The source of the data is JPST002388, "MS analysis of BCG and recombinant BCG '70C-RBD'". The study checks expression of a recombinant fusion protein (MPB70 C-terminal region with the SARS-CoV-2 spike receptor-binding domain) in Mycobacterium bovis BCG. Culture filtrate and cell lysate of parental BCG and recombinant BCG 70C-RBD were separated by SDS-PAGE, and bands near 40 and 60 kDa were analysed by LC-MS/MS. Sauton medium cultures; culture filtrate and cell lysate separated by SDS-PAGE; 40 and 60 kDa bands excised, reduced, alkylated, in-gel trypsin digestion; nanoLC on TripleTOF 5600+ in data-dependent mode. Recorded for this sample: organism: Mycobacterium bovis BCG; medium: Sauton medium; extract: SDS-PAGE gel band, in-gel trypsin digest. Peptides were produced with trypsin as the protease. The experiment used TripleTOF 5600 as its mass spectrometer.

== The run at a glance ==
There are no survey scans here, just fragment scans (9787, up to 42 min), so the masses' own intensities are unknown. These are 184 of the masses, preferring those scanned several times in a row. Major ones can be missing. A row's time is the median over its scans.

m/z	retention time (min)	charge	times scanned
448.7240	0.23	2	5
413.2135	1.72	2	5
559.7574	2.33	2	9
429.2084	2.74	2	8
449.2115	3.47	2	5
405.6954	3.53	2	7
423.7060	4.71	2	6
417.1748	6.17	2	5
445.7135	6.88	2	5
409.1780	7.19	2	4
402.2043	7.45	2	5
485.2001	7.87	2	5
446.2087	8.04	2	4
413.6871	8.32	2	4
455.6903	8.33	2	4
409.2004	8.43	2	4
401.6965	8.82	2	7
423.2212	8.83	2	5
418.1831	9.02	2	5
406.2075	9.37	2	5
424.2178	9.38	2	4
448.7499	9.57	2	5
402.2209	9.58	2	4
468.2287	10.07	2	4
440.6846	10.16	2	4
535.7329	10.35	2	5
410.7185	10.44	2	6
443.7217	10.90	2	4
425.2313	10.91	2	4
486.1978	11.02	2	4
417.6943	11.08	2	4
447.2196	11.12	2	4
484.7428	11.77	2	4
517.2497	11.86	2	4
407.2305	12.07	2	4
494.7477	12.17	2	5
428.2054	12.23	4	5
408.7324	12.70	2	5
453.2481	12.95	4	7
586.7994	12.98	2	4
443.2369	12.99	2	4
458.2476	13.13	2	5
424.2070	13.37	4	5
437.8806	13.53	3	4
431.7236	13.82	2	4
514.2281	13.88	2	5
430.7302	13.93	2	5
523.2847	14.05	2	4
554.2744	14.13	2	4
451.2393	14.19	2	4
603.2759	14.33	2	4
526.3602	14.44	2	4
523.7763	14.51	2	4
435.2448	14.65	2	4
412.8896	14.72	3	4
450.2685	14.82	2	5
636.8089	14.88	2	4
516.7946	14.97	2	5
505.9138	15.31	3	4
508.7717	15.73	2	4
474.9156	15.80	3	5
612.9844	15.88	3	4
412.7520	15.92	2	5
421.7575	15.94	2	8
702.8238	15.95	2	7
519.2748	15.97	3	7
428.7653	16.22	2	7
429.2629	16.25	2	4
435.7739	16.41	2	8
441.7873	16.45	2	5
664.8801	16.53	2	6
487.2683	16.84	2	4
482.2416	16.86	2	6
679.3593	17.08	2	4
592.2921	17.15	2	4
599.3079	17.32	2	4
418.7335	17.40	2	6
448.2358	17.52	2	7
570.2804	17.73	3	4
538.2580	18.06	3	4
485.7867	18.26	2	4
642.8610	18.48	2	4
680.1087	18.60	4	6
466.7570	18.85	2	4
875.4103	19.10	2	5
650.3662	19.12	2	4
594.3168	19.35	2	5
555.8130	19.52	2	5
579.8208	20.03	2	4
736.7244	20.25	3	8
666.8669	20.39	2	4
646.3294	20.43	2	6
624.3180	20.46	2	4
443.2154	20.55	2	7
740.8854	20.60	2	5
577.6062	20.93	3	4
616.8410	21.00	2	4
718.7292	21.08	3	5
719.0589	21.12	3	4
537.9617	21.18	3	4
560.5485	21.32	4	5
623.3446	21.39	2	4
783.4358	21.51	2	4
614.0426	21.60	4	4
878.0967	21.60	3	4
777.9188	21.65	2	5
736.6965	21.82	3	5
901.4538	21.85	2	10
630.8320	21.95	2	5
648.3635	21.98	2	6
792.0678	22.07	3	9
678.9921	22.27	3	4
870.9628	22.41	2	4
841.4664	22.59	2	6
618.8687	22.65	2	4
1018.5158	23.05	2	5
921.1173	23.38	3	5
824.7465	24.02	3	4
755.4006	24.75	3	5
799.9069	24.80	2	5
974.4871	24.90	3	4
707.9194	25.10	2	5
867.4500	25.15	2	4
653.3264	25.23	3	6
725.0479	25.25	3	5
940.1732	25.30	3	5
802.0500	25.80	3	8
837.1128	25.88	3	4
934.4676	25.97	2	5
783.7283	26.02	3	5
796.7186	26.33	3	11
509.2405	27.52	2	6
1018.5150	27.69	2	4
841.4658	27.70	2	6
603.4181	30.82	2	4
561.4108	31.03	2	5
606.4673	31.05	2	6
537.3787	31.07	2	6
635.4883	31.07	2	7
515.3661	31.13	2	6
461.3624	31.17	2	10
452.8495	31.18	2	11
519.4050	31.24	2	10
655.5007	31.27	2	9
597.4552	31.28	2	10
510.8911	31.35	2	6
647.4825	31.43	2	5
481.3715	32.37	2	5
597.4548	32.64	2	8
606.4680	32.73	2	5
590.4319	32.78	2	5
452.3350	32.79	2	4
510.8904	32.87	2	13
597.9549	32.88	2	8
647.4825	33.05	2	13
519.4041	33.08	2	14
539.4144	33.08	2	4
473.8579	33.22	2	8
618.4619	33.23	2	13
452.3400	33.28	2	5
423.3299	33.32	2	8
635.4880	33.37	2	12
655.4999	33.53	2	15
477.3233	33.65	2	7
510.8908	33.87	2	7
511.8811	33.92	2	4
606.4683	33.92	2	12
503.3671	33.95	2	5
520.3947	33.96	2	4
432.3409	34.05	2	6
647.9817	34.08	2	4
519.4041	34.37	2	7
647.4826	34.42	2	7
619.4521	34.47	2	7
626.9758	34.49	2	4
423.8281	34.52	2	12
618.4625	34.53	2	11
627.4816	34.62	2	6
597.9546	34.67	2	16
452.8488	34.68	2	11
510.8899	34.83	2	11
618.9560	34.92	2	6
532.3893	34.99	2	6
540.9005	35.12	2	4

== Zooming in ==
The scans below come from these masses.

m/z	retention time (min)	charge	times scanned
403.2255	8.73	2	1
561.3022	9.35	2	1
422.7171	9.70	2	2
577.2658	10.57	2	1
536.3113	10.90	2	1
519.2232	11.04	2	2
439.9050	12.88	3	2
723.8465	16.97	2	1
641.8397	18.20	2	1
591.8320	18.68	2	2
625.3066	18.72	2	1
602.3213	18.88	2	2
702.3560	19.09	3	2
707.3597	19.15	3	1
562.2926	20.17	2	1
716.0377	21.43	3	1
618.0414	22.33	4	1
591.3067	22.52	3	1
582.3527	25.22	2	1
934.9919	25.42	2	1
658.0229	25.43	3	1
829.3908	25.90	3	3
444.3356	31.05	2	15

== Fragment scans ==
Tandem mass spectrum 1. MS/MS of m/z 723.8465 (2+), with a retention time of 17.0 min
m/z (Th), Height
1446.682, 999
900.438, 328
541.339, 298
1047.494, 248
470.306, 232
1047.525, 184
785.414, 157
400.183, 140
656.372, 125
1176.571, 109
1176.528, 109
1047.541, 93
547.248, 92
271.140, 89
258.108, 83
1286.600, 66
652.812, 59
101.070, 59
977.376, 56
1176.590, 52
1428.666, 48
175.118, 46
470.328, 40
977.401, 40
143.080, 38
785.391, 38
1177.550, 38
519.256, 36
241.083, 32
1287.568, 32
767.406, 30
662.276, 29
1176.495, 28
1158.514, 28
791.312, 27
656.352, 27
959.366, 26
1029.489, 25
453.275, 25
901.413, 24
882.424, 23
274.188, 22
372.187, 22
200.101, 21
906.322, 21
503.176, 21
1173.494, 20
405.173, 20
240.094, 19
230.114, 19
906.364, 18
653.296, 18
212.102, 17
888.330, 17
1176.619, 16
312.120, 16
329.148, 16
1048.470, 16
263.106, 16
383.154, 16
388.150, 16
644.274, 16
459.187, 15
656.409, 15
Assignment: AAQEFDEDAPVVR
Posterior probability: 99%
Marked peaks: [(101.070, "Q immonium"), (143.080, "b2"), (175.118, "y1"), (200.101, "AQ internal"), (230.114, "QE-CO internal"), (240.094, "QE-H2O internal"), (258.108, "QE internal"), (263.106, "FD internal"), (271.140, "b3"), (274.188, "y2"), (329.148, "AQE internal"), (372.187, "a4"), (383.154, "b4-NH3"), (400.183, "b4"), (405.173, "QEF internal"), (453.275, "y4-NH3"), (470.306, "y4"), (519.256, "a5"), (541.339, "y5"), (547.248, "b5"), (644.274, "b6-H2O"), (652.812, "y11 2+"), (656.372, "y6"), (662.276, "b6"), (767.406, "y7-H2O"), (785.414, "y7"), (791.312, "b7"), (882.424, "y8-H2O"), (888.330, "b8-H2O"), (900.438, "y8"), (906.364, "b8"), (959.366, "b9-H2O"), (977.376, "b9"), (1029.489, "y9-H2O"), (1047.525, "y9"), (1158.514, "y10-H2O"), (1173.494, "b11"), (1176.571, "y10"), (1286.600, "y11-H2O"), (1287.568, "y11-NH3"), (1446.682, "p")]

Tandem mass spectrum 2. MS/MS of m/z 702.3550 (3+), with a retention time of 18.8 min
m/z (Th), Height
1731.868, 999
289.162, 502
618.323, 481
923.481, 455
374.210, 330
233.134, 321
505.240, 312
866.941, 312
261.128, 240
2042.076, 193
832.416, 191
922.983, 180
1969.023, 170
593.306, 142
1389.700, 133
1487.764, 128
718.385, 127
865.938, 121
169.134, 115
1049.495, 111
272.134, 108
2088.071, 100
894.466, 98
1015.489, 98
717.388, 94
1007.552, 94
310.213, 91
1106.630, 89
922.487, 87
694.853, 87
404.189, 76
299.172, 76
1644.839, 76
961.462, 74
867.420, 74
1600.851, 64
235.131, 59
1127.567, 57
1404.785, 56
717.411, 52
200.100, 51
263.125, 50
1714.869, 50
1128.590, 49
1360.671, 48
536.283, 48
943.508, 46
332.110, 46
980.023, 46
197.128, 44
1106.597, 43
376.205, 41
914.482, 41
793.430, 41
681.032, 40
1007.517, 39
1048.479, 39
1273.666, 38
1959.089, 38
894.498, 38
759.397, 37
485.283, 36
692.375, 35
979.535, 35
Assignment: not identified

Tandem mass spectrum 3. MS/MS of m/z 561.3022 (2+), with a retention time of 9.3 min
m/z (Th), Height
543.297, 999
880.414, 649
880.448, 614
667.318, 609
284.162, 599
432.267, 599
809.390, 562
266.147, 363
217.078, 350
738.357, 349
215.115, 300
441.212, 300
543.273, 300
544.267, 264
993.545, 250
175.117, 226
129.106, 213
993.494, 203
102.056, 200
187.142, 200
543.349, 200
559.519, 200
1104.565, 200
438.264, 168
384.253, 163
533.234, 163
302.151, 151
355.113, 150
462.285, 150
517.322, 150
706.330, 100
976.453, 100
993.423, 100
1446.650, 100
Assignment: KLAAAPEHER
Posterior probability: 90%
Marked peaks: [(102.056, "E immonium"), (175.117, "y1"), (384.253, "b4"), (438.264, "b5-NH3"), (441.212, "y3"), (667.318, "y5"), (738.357, "y6"), (809.390, "y7"), (880.414, "y8"), (976.453, "y9-NH3"), (993.494, "y9")]

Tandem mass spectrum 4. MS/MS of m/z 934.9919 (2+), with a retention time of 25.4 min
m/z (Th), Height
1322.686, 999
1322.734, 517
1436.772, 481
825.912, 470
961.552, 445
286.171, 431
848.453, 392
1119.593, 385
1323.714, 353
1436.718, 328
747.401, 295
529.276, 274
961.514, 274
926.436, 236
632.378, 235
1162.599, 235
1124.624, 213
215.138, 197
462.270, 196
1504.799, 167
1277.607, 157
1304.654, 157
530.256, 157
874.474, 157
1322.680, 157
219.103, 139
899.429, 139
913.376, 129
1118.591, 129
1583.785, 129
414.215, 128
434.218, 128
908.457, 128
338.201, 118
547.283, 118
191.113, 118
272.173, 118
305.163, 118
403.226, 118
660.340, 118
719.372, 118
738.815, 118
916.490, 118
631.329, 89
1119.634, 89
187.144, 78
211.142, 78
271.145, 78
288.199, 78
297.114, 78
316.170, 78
Assignment: TIAFNPTYLTDGLSSLR
Posterior probability: 99%
Marked peaks: [(187.144, "a2"), (215.138, "b2"), (286.171, "b3"), (288.199, "y2"), (462.270, "y4"), (529.276, "b5-H2O"), (530.256, "b5-NH3"), (547.283, "b5"), (632.378, "y6"), (747.401, "y7"), (848.453, "y8"), (908.457, "b8"), (926.436, "p-NH3 2+"), (961.514, "y9"), (1124.624, "y10"), (1277.607, "b12-NH3"), (1304.654, "y12-H2O"), (1322.686, "y12"), (1436.718, "y13"), (1583.785, "y14")]

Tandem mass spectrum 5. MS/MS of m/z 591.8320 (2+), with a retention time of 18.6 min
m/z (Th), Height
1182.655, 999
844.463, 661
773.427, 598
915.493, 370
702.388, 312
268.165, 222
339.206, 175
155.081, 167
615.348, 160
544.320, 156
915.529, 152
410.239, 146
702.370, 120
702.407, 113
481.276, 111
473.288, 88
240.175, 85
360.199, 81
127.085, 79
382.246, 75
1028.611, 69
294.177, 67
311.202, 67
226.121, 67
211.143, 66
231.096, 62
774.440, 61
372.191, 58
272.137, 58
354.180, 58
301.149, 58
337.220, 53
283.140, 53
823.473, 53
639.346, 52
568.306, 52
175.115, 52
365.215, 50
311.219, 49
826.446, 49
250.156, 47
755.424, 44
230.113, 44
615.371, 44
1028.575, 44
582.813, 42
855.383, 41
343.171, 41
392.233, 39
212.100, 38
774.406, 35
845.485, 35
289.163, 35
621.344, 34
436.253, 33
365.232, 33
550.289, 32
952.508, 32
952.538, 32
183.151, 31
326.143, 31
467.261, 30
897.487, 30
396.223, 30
Assignment: GPLAAASAAIANR
Posterior probability: 99%
Marked peaks: [(127.085, "a2"), (155.081, "b2"), (175.115, "y1"), (183.151, "PL-CO internal"), (211.143, "PL internal"), (212.100, "AAS-H2O internal"), (230.113, "AAS internal"), (240.175, "a3"), (250.156, "b3-H2O"), (268.165, "b3"), (272.137, "y2-NH3"), (289.163, "y2"), (301.149, "AAAS internal"), (311.202, "a4"), (339.206, "b4"), (343.171, "y3-NH3"), (360.199, "y3"), (382.246, "a5"), (392.233, "b5-H2O"), (410.239, "b5"), (473.288, "y4"), (481.276, "b6"), (544.320, "y5"), (550.289, "b7-H2O"), (568.306, "b7"), (582.813, "p-H2O 2+"), (615.348, "y6"), (621.344, "b8-H2O"), (639.346, "b8"), (702.388, "y7"), (755.424, "y8-H2O"), (773.427, "y8"), (774.440, "y8 isotope"), (823.473, "b10"), (826.446, "y9-H2O"), (844.463, "y9"), (897.487, "y10-H2O"), (915.493, "y10"), (1028.575, "y11"), (1182.655, "p")]

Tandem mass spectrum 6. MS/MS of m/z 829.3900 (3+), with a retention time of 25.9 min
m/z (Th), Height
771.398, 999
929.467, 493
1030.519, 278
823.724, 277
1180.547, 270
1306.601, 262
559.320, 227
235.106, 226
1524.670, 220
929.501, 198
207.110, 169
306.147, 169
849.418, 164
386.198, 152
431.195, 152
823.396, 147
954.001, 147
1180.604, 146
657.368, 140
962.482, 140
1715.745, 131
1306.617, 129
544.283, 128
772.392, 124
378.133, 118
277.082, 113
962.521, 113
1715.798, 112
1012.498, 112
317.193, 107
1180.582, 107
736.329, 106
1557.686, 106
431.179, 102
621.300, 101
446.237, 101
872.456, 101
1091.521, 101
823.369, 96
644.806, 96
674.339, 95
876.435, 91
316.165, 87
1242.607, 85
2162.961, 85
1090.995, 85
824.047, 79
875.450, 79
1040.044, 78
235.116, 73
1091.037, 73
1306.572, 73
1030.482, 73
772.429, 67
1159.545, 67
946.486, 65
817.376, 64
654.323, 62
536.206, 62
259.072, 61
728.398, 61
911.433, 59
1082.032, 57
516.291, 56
Assignment: no reliable match

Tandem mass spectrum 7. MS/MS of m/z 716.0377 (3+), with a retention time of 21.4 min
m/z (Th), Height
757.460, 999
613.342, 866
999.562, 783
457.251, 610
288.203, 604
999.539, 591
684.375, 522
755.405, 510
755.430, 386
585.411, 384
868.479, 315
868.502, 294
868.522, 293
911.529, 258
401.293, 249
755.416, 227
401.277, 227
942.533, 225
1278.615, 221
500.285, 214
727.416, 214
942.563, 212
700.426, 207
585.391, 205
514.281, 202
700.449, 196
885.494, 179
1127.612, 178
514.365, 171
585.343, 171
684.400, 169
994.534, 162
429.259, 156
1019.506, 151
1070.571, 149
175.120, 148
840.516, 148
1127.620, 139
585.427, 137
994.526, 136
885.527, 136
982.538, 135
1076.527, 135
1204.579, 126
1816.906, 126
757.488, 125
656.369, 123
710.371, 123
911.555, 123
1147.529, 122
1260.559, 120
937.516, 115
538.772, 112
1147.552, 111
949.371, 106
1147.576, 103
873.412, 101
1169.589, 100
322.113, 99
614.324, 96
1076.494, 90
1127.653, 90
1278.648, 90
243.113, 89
Assignment: RGSGVGVAALC[Trioxidation]GAGGQGDALILR
Posterior probability: 90%
Marked peaks: [(175.120, "y1"), (243.113, "GGQ internal"), (288.203, "y2"), (322.113, "LC[Trioxidation]G internal"), (401.293, "y3"), (429.259, "a5"), (457.251, "b5"), (500.285, "y10 2+"), (514.281, "b6"), (514.365, "y4"), (538.772, "b12 2+"), (585.343, "a7"), (585.411, "y5"), (613.342, "b7"), (684.375, "b8"), (700.426, "y6"), (710.371, "p-NH3 3+"), (727.416, "a9"), (755.416, "b9"), (757.460, "y7"), (840.516, "a10"), (868.479, "y8-NH3"), (868.502, "b10"), (873.412, "b20 2+"), (885.527, "y8"), (942.533, "y9"), (982.538, "y10-NH3"), (999.562, "y10"), (1019.506, "b11"), (1070.571, "y11"), (1076.527, "b12"), (1127.620, "y12"), (1147.552, "b13"), (1204.579, "b14"), (1278.615, "y13")]

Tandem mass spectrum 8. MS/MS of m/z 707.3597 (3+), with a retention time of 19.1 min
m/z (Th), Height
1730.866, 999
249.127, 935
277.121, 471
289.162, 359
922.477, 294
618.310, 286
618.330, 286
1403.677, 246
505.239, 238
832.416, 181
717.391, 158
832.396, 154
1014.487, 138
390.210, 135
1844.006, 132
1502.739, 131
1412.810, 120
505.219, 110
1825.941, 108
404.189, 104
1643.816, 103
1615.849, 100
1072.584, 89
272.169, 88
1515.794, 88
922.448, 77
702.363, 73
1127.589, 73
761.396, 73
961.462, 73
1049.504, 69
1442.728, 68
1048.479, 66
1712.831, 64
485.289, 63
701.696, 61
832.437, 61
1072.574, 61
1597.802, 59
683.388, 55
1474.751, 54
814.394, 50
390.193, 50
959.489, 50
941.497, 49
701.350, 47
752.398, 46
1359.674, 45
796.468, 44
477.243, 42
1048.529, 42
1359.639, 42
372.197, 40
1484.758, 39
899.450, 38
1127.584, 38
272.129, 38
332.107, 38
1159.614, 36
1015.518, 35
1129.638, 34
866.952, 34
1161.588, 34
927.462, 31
Assignment: M[Dioxidation]LISQRPTLSEDVLTDNR
Posterior probability: 90%
Marked peaks: [(249.127, "a2"), (272.129, "y2-NH3"), (277.121, "b2"), (289.162, "y2"), (332.107, "SED internal"), (372.197, "b3-H2O"), (390.210, "b3"), (404.189, "y3"), (477.243, "b4"), (485.289, "ISQR internal"), (505.239, "y4"), (618.330, "y5"), (701.350, "p-H2O 3+"), (701.696, "p-NH3 3+"), (702.363, "b12 2+"), (717.391, "y6"), (761.396, "b6"), (814.394, "y7-H2O"), (832.416, "y7"), (922.477, "y16 2+"), (941.497, "b8-H2O"), (959.489, "b8"), (961.462, "y8"), (1048.479, "y9"), (1072.584, "b9"), (1159.614, "b10"), (1161.588, "y10"), (1359.674, "y12"), (1403.677, "b12"), (1474.751, "a13"), (1484.758, "b13-H2O"), (1502.739, "b13"), (1515.794, "y13"), (1597.802, "b14-H2O"), (1615.849, "b14"), (1643.816, "y14"), (1712.831, "y15-H2O"), (1730.866, "y15"), (1825.941, "y16-H2O"), (1844.006, "y16")]

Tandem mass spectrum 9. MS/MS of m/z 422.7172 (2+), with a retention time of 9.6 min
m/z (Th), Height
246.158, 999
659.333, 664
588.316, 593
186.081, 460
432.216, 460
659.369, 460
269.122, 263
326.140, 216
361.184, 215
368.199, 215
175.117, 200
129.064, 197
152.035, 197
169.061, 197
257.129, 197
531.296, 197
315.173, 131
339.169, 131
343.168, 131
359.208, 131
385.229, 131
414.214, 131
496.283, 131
Assignment: GQAGVAN[Deamidated]AR
Posterior probability: 99%
Marked peaks: [(129.064, "AG internal"), (169.061, "b2-NH3"), (175.117, "y1"), (186.081, "b2"), (246.158, "y2"), (257.129, "b3"), (343.168, "y3-H2O"), (361.184, "y3"), (414.214, "p-NH3 2+"), (432.216, "y4"), (531.296, "y5"), (588.316, "y6"), (659.333, "y7")]

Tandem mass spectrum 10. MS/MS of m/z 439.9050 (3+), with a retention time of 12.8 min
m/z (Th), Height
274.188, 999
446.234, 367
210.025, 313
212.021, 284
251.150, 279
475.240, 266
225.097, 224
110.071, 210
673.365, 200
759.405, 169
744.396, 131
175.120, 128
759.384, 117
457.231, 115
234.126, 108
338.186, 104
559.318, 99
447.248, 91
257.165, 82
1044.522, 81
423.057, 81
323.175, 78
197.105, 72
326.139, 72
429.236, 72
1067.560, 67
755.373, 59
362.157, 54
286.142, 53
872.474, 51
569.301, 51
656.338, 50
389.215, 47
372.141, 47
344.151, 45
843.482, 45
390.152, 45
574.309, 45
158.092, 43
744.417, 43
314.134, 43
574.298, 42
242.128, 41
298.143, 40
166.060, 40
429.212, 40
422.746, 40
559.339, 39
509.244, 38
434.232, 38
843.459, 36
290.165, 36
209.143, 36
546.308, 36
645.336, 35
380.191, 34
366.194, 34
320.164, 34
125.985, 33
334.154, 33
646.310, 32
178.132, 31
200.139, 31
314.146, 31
Assignment: LHSHVANIGDVR
Posterior probability: 99%
Marked peaks: [(110.071, "H immonium"), (158.092, "y1-NH3"), (175.120, "y1"), (197.105, "HS-CO internal"), (225.097, "HS internal"), (251.150, "b2"), (257.165, "y2-NH3"), (274.188, "y2"), (286.142, "IGD internal"), (323.175, "b6 2+"), (338.186, "b3"), (344.151, "HSH-H2O internal"), (362.157, "HSH internal"), (380.191, "b7 2+"), (389.215, "y3"), (429.212, "y4-NH3"), (434.232, "p-NH3 3+"), (446.234, "y4"), (447.248, "a4"), (457.231, "b4-H2O"), (475.240, "b4"), (546.308, "a5"), (559.318, "y5"), (574.309, "b5"), (645.336, "b6"), (656.338, "y6-NH3"), (673.365, "y6"), (744.396, "y7"), (759.384, "b7"), (843.459, "y8"), (872.474, "b8"), (1044.522, "b10"), (1067.560, "y10")]

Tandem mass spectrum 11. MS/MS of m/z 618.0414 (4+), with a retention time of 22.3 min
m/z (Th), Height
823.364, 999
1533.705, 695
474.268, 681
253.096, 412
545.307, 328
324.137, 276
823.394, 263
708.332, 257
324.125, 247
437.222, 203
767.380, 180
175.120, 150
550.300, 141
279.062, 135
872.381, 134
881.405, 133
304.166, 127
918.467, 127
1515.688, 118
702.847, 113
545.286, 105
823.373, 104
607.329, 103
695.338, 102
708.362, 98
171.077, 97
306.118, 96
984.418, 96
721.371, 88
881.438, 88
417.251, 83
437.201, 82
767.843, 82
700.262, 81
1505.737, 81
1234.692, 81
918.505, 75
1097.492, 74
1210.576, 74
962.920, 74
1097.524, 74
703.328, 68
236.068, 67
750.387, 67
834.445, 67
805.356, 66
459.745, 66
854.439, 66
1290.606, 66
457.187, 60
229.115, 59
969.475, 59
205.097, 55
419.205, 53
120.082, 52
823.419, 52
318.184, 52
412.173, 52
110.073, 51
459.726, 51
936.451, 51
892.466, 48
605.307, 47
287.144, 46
Assignment: DHAILGNIGHFDNEIDM[Dioxidation]AGLER
Posterior probability: 90%
Marked peaks: [(110.073, "H immonium"), (120.082, "F immonium"), (175.120, "y1"), (229.115, "y4-NH3 2+"), (253.096, "b2"), (279.062, "DM[Dioxidation] internal"), (287.144, "y2-NH3"), (304.166, "y2"), (306.118, "b3-H2O"), (324.125, "b3"), (412.173, "y7 2+"), (417.251, "y3"), (419.205, "b4-H2O"), (437.222, "b4"), (457.187, "GHFD internal"), (459.726, "y8-H2O 2+"), (474.268, "y4"), (545.307, "y5"), (550.300, "b5"), (607.329, "b6"), (702.847, "b13 2+"), (703.328, "b7-H2O"), (708.332, "y6"), (721.371, "b7"), (767.380, "b14 2+"), (805.356, "y7-H2O"), (823.364, "y7"), (834.445, "b8"), (872.381, "b16-H2O 2+"), (881.405, "b16 2+"), (918.467, "y8-H2O"), (936.451, "y8"), (962.920, "b17 2+"), (1290.606, "b12"), (1505.737, "a14"), (1515.688, "b14-H2O"), (1533.705, "b14")]

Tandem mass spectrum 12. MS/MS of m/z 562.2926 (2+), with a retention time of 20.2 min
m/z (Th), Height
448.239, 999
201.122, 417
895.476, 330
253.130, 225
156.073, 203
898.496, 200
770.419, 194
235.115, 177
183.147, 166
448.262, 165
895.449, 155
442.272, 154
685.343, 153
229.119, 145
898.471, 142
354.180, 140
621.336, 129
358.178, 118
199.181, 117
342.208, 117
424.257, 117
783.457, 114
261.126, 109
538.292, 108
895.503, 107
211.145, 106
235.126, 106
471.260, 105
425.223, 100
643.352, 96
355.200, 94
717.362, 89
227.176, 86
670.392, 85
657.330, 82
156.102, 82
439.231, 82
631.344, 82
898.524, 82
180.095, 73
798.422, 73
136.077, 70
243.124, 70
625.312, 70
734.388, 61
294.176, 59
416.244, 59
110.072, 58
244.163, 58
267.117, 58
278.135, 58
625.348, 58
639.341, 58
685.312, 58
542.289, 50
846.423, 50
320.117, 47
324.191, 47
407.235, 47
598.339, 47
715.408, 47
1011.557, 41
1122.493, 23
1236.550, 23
Assignment: DIPLM[Oxidation]LATPH
Posterior probability: 99%
Marked peaks: [(110.072, "H immonium"), (156.073, "y1"), (183.147, "IP-CO internal"), (201.122, "a2"), (211.145, "IP internal"), (229.119, "b2"), (253.130, "y2"), (261.126, "LM[Oxidation] internal"), (354.180, "y3"), (358.178, "PLM[Oxidation] internal"), (416.244, "y8-CH4SO 2+"), (425.223, "y4"), (439.231, "y8-H2O 2+"), (448.239, "y8 2+"), (471.260, "IPLM[Oxidation] internal"), (538.292, "y5"), (621.336, "y6-CH4SO"), (643.352, "PLM[Oxidation]LAT internal"), (685.343, "y6"), (770.419, "b7"), (798.422, "y7"), (895.476, "y8")]

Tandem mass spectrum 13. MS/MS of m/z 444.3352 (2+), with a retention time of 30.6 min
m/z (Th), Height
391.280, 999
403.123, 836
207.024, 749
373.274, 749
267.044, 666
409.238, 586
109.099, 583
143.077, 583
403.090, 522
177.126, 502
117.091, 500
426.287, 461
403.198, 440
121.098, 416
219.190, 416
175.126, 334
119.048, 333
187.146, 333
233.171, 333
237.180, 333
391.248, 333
Assignment: unidentified

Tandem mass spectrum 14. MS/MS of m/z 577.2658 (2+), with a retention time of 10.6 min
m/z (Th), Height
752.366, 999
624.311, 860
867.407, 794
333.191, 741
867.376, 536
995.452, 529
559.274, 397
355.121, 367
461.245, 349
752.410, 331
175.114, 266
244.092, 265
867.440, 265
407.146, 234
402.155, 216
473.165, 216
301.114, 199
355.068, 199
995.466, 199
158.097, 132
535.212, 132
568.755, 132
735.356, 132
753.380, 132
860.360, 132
Assignment: TGQDQYQSAR
Posterior probability: 99%
Marked peaks: [(158.097, "y1-NH3"), (175.114, "y1"), (244.092, "QD internal"), (301.114, "GQD internal"), (333.191, "y3"), (402.155, "b4"), (461.245, "y4"), (535.212, "QDQY internal"), (568.755, "p-NH3 2+"), (624.311, "y5"), (735.356, "y6-NH3"), (752.366, "y6"), (753.380, "y6 isotope"), (867.407, "y7"), (995.452, "y8")]

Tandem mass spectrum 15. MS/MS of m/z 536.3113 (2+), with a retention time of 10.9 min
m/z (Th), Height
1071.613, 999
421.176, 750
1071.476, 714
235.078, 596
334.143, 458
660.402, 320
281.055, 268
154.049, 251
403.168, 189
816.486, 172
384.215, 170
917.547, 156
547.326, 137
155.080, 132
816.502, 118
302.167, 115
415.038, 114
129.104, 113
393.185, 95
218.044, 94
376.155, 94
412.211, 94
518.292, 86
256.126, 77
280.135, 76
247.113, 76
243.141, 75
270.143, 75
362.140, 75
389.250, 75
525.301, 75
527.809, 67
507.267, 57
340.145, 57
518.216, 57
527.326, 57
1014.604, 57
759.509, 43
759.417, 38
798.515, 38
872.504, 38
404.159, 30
Assignment: GPTGVIGTNKK
Posterior probability: 99%
Marked peaks: [(129.104, "y1-H2O"), (155.080, "b2"), (256.126, "b3"), (389.250, "y3"), (412.211, "b5"), (525.301, "b6"), (527.326, "p-H2O 2+"), (527.809, "p-NH3 2+"), (547.326, "y5"), (660.402, "y6"), (798.515, "y8-H2O"), (816.486, "y8"), (917.547, "y9"), (1014.604, "y10"), (1071.613, "p")]

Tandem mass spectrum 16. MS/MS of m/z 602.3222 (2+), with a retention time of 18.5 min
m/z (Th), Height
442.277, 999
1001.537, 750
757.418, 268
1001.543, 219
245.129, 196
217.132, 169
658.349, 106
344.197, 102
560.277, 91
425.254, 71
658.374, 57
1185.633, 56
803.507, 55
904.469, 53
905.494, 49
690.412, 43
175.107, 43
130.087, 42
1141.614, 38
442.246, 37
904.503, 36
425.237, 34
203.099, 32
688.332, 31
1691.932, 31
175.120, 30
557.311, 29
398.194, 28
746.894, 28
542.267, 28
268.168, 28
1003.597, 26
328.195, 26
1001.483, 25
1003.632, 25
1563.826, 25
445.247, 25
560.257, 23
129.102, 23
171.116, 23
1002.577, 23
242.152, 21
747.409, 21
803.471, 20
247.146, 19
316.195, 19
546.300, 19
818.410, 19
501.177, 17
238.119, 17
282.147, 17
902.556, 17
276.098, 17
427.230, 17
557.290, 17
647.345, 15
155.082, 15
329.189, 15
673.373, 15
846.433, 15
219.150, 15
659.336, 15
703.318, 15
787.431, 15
Assignment: TTPFVTDPGLR
Posterior probability: 99%
Marked peaks: [(155.082, "PG internal"), (171.116, "GL internal"), (175.107, "a2"), (175.120, "y1"), (203.099, "b2"), (217.132, "PF-CO internal"), (219.150, "FV-CO internal"), (245.129, "PF internal"), (247.146, "FV internal"), (268.168, "PGL internal"), (282.147, "b3-H2O"), (328.195, "y3-NH3"), (344.197, "PFV internal"), (425.254, "y4-NH3"), (442.277, "y4"), (445.247, "TPFV internal"), (546.300, "b5"), (557.311, "y5"), (560.277, "PFVTD internal"), (647.345, "b6"), (658.349, "y6"), (757.418, "y7"), (904.503, "y8"), (1001.543, "y9")]

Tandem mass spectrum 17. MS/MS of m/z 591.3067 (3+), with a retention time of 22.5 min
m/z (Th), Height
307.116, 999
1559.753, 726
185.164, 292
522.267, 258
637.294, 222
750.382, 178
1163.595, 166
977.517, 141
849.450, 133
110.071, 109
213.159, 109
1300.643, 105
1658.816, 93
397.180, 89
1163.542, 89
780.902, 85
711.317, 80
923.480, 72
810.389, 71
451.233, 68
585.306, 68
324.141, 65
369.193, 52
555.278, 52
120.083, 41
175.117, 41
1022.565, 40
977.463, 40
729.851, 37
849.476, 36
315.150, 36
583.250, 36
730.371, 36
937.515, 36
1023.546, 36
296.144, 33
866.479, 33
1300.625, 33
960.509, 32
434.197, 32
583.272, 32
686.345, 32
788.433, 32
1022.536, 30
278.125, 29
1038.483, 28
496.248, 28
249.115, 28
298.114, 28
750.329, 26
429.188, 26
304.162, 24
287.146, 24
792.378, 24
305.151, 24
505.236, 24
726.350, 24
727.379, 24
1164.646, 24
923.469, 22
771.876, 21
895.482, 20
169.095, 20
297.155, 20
Assignment: LVTSAHWQVIDAFER
Posterior probability: 99%
Marked peaks: [(110.071, "H immonium"), (120.083, "F immonium"), (175.117, "y1"), (185.164, "a2"), (213.159, "b2"), (287.146, "WQ-CO internal"), (304.162, "y2"), (315.150, "WQ internal"), (324.141, "HW internal"), (397.180, "TSAH internal"), (434.197, "y3-NH3"), (451.233, "y3"), (505.236, "y4-NH3"), (522.267, "y4"), (585.306, "p-H2O 3+"), (637.294, "y5"), (686.345, "y11 2+"), (726.350, "b13-NH3 2+"), (729.851, "y12 2+"), (750.382, "y6"), (771.876, "y13-NH3 2+"), (849.450, "y7"), (895.482, "a8"), (923.469, "b8"), (977.517, "y8"), (1022.536, "b9"), (1023.546, "b9 isotope"), (1163.595, "y9"), (1300.643, "y10"), (1559.753, "y13"), (1658.816, "y14")]

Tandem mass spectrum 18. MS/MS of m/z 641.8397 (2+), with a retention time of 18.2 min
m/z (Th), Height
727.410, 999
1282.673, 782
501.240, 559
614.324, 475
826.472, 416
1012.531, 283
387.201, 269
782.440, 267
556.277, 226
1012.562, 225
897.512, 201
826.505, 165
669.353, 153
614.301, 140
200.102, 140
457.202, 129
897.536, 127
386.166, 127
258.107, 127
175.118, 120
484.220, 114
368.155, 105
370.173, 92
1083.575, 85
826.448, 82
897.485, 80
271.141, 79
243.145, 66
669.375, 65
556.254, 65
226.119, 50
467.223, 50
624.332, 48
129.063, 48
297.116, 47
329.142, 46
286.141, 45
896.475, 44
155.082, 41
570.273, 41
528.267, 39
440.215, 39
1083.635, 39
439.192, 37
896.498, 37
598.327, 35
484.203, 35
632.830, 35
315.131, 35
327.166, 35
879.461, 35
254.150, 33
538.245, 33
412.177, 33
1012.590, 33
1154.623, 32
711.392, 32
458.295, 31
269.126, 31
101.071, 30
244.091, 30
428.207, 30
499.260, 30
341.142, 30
Assignment: GAAADAVLLNPDR
Posterior probability: 99%
Marked peaks: [(101.071, "a2"), (129.063, "b2"), (175.118, "y1"), (200.102, "b3"), (243.145, "a4"), (258.107, "AAD internal"), (271.141, "b4"), (286.141, "DAV internal"), (329.142, "AAAD internal"), (368.155, "b5-H2O"), (370.173, "y3-NH3"), (386.166, "b5"), (387.201, "y3"), (439.192, "b6-H2O"), (440.215, "LNPD internal"), (457.202, "b6"), (484.220, "y4-NH3"), (501.240, "y4"), (556.277, "b7"), (614.324, "y5"), (632.830, "p-H2O 2+"), (669.353, "b8"), (727.410, "y6"), (782.440, "b9"), (826.472, "y7"), (879.461, "b10-NH3"), (896.475, "b10"), (897.512, "y8"), (1012.531, "y9"), (1083.575, "y10"), (1154.623, "y11"), (1282.673, "p")]

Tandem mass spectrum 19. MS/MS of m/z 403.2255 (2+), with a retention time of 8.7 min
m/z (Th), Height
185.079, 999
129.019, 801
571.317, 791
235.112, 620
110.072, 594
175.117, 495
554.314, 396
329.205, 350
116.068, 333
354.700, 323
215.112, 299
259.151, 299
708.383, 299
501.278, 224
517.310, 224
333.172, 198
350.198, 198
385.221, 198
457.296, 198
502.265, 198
Assignment: PHNKPGR
Posterior probability: 99%
Marked peaks: [(110.072, "H immonium"), (175.117, "y1"), (215.112, "y2-NH3"), (235.112, "b2"), (329.205, "y3"), (354.700, "y6 2+"), (457.296, "y4"), (554.314, "y5-NH3"), (571.317, "y5"), (708.383, "y6")]

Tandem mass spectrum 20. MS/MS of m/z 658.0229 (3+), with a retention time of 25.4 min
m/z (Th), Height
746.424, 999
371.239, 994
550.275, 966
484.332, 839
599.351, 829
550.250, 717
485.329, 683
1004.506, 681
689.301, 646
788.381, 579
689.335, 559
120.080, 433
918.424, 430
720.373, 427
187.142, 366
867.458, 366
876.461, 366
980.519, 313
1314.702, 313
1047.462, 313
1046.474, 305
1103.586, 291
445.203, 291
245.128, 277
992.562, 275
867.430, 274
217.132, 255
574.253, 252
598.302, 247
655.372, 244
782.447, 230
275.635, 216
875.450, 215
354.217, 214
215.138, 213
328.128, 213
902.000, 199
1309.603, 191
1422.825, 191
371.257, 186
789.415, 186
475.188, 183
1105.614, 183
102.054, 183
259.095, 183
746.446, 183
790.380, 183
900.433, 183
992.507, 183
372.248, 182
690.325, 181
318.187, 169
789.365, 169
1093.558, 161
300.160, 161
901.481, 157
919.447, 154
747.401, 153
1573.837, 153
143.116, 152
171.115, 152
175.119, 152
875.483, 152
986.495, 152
Assignment: GLEVIETHLLFGIPYDR
Posterior probability: 99%
Marked peaks: [(102.054, "E immonium"), (120.080, "F immonium"), (143.116, "a2"), (171.115, "b2"), (175.119, "y1"), (275.635, "y4 2+"), (300.160, "b3"), (318.187, "LFG internal"), (550.250, "y4"), (655.372, "b12 2+"), (720.373, "y6"), (867.430, "y7"), (901.481, "y15 2+"), (980.519, "y8"), (992.562, "b9"), (1105.614, "b10"), (1314.702, "y11-NH3"), (1422.825, "b13"), (1573.837, "y13")]

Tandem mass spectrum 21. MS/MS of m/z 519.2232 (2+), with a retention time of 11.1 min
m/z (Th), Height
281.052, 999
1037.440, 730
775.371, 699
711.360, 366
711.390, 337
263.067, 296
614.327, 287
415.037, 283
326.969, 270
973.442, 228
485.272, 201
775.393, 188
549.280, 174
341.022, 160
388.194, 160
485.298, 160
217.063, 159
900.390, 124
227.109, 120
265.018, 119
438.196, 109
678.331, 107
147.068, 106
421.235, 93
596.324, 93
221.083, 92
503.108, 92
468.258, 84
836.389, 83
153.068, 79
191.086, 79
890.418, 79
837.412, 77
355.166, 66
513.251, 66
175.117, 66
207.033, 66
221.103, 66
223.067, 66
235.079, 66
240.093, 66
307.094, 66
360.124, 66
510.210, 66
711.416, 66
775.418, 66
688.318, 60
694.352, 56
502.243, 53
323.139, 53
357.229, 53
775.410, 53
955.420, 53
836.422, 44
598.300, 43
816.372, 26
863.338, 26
Assignment: M[Oxidation]DPEQM[Oxidation]VR
Posterior probability: 99%
Marked peaks: [(175.117, "y1"), (235.079, "a2"), (263.067, "b2"), (355.166, "PEQ internal"), (357.229, "y3-CH4SO"), (360.124, "b3"), (388.194, "y6 2+"), (421.235, "y3"), (510.210, "p-H2O 2+"), (549.280, "y4"), (614.327, "y5-CH4SO"), (678.331, "y5"), (711.390, "y6-CH4SO"), (775.371, "y6"), (863.338, "b7"), (890.418, "y7"), (1037.440, "p")]

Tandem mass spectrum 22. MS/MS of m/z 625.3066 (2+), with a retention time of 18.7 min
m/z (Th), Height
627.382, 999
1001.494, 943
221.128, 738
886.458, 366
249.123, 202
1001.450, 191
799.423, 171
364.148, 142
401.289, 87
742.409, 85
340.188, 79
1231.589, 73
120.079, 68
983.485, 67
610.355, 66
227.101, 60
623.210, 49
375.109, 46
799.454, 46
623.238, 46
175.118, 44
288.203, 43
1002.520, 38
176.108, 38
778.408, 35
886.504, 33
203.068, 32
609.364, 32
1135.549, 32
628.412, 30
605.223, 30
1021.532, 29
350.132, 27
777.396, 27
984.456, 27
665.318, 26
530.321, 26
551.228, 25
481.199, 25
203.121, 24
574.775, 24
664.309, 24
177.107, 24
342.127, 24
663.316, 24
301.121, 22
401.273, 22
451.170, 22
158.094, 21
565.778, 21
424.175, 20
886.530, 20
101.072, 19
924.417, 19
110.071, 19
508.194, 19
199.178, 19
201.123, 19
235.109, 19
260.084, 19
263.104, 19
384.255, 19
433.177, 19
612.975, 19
Assignment: TFDSGDPELLR
Posterior probability: 99%
Marked peaks: [(120.079, "F immonium"), (158.094, "y1-NH3"), (175.118, "y1"), (203.068, "DS internal"), (221.128, "a2"), (227.101, "PE internal"), (235.109, "FD-CO internal"), (249.123, "b2"), (260.084, "DSG internal"), (263.104, "FD internal"), (288.203, "y2"), (340.188, "PEL internal"), (342.127, "DPE internal"), (350.132, "FDS internal"), (364.148, "b3"), (375.109, "DSGD internal"), (384.255, "y3-NH3"), (401.289, "y3"), (433.177, "b4-H2O"), (451.170, "b4"), (508.194, "b5"), (530.321, "y4"), (565.778, "y10-H2O 2+"), (574.775, "y10 2+"), (605.223, "b6-H2O"), (609.364, "y5-H2O"), (610.355, "y5-NH3"), (623.238, "b6"), (627.382, "y5"), (742.409, "y6"), (799.423, "y7"), (886.458, "y8"), (983.485, "y9-H2O"), (984.456, "y9-NH3"), (1001.494, "y9")]

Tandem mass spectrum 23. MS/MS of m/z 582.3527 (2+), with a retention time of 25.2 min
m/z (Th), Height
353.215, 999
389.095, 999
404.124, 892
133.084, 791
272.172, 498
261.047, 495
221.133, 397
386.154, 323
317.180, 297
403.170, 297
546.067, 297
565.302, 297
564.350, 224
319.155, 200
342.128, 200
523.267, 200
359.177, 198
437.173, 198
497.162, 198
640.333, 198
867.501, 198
Assignment: none found

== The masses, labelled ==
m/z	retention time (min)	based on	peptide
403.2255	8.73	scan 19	PHNKPGR
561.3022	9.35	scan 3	KLAAAPEHER
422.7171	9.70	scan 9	GQAGVAN[Deamidated]AR
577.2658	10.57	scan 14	TGQDQYQSAR
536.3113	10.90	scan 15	GPTGVIGTNKK
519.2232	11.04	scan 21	M[Oxidation]DPEQM[Oxidation]VR
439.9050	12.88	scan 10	LHSHVANIGDVR
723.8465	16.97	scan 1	AAQEFDEDAPVVR
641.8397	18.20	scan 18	GAAADAVLLNPDR
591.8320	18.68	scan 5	GPLAAASAAIANR
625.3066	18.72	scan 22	TFDSGDPELLR
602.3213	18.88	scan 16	TTPFVTDPGLR
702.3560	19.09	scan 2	unknown
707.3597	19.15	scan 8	M[Dioxidation]LISQRPTLSEDVLTDNR
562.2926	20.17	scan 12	DIPLM[Oxidation]LATPH
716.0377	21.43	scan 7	RGSGVGVAALC[Trioxidation]GAGGQGDALILR
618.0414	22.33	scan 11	DHAILGNIGHFDNEIDM[Dioxidation]AGLER
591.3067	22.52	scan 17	LVTSAHWQVIDAFER
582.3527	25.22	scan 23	unknown
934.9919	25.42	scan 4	TIAFNPTYLTDGLSSLR
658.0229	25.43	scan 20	GLEVIETHLLFGIPYDR
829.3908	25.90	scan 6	unknown
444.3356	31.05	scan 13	unknown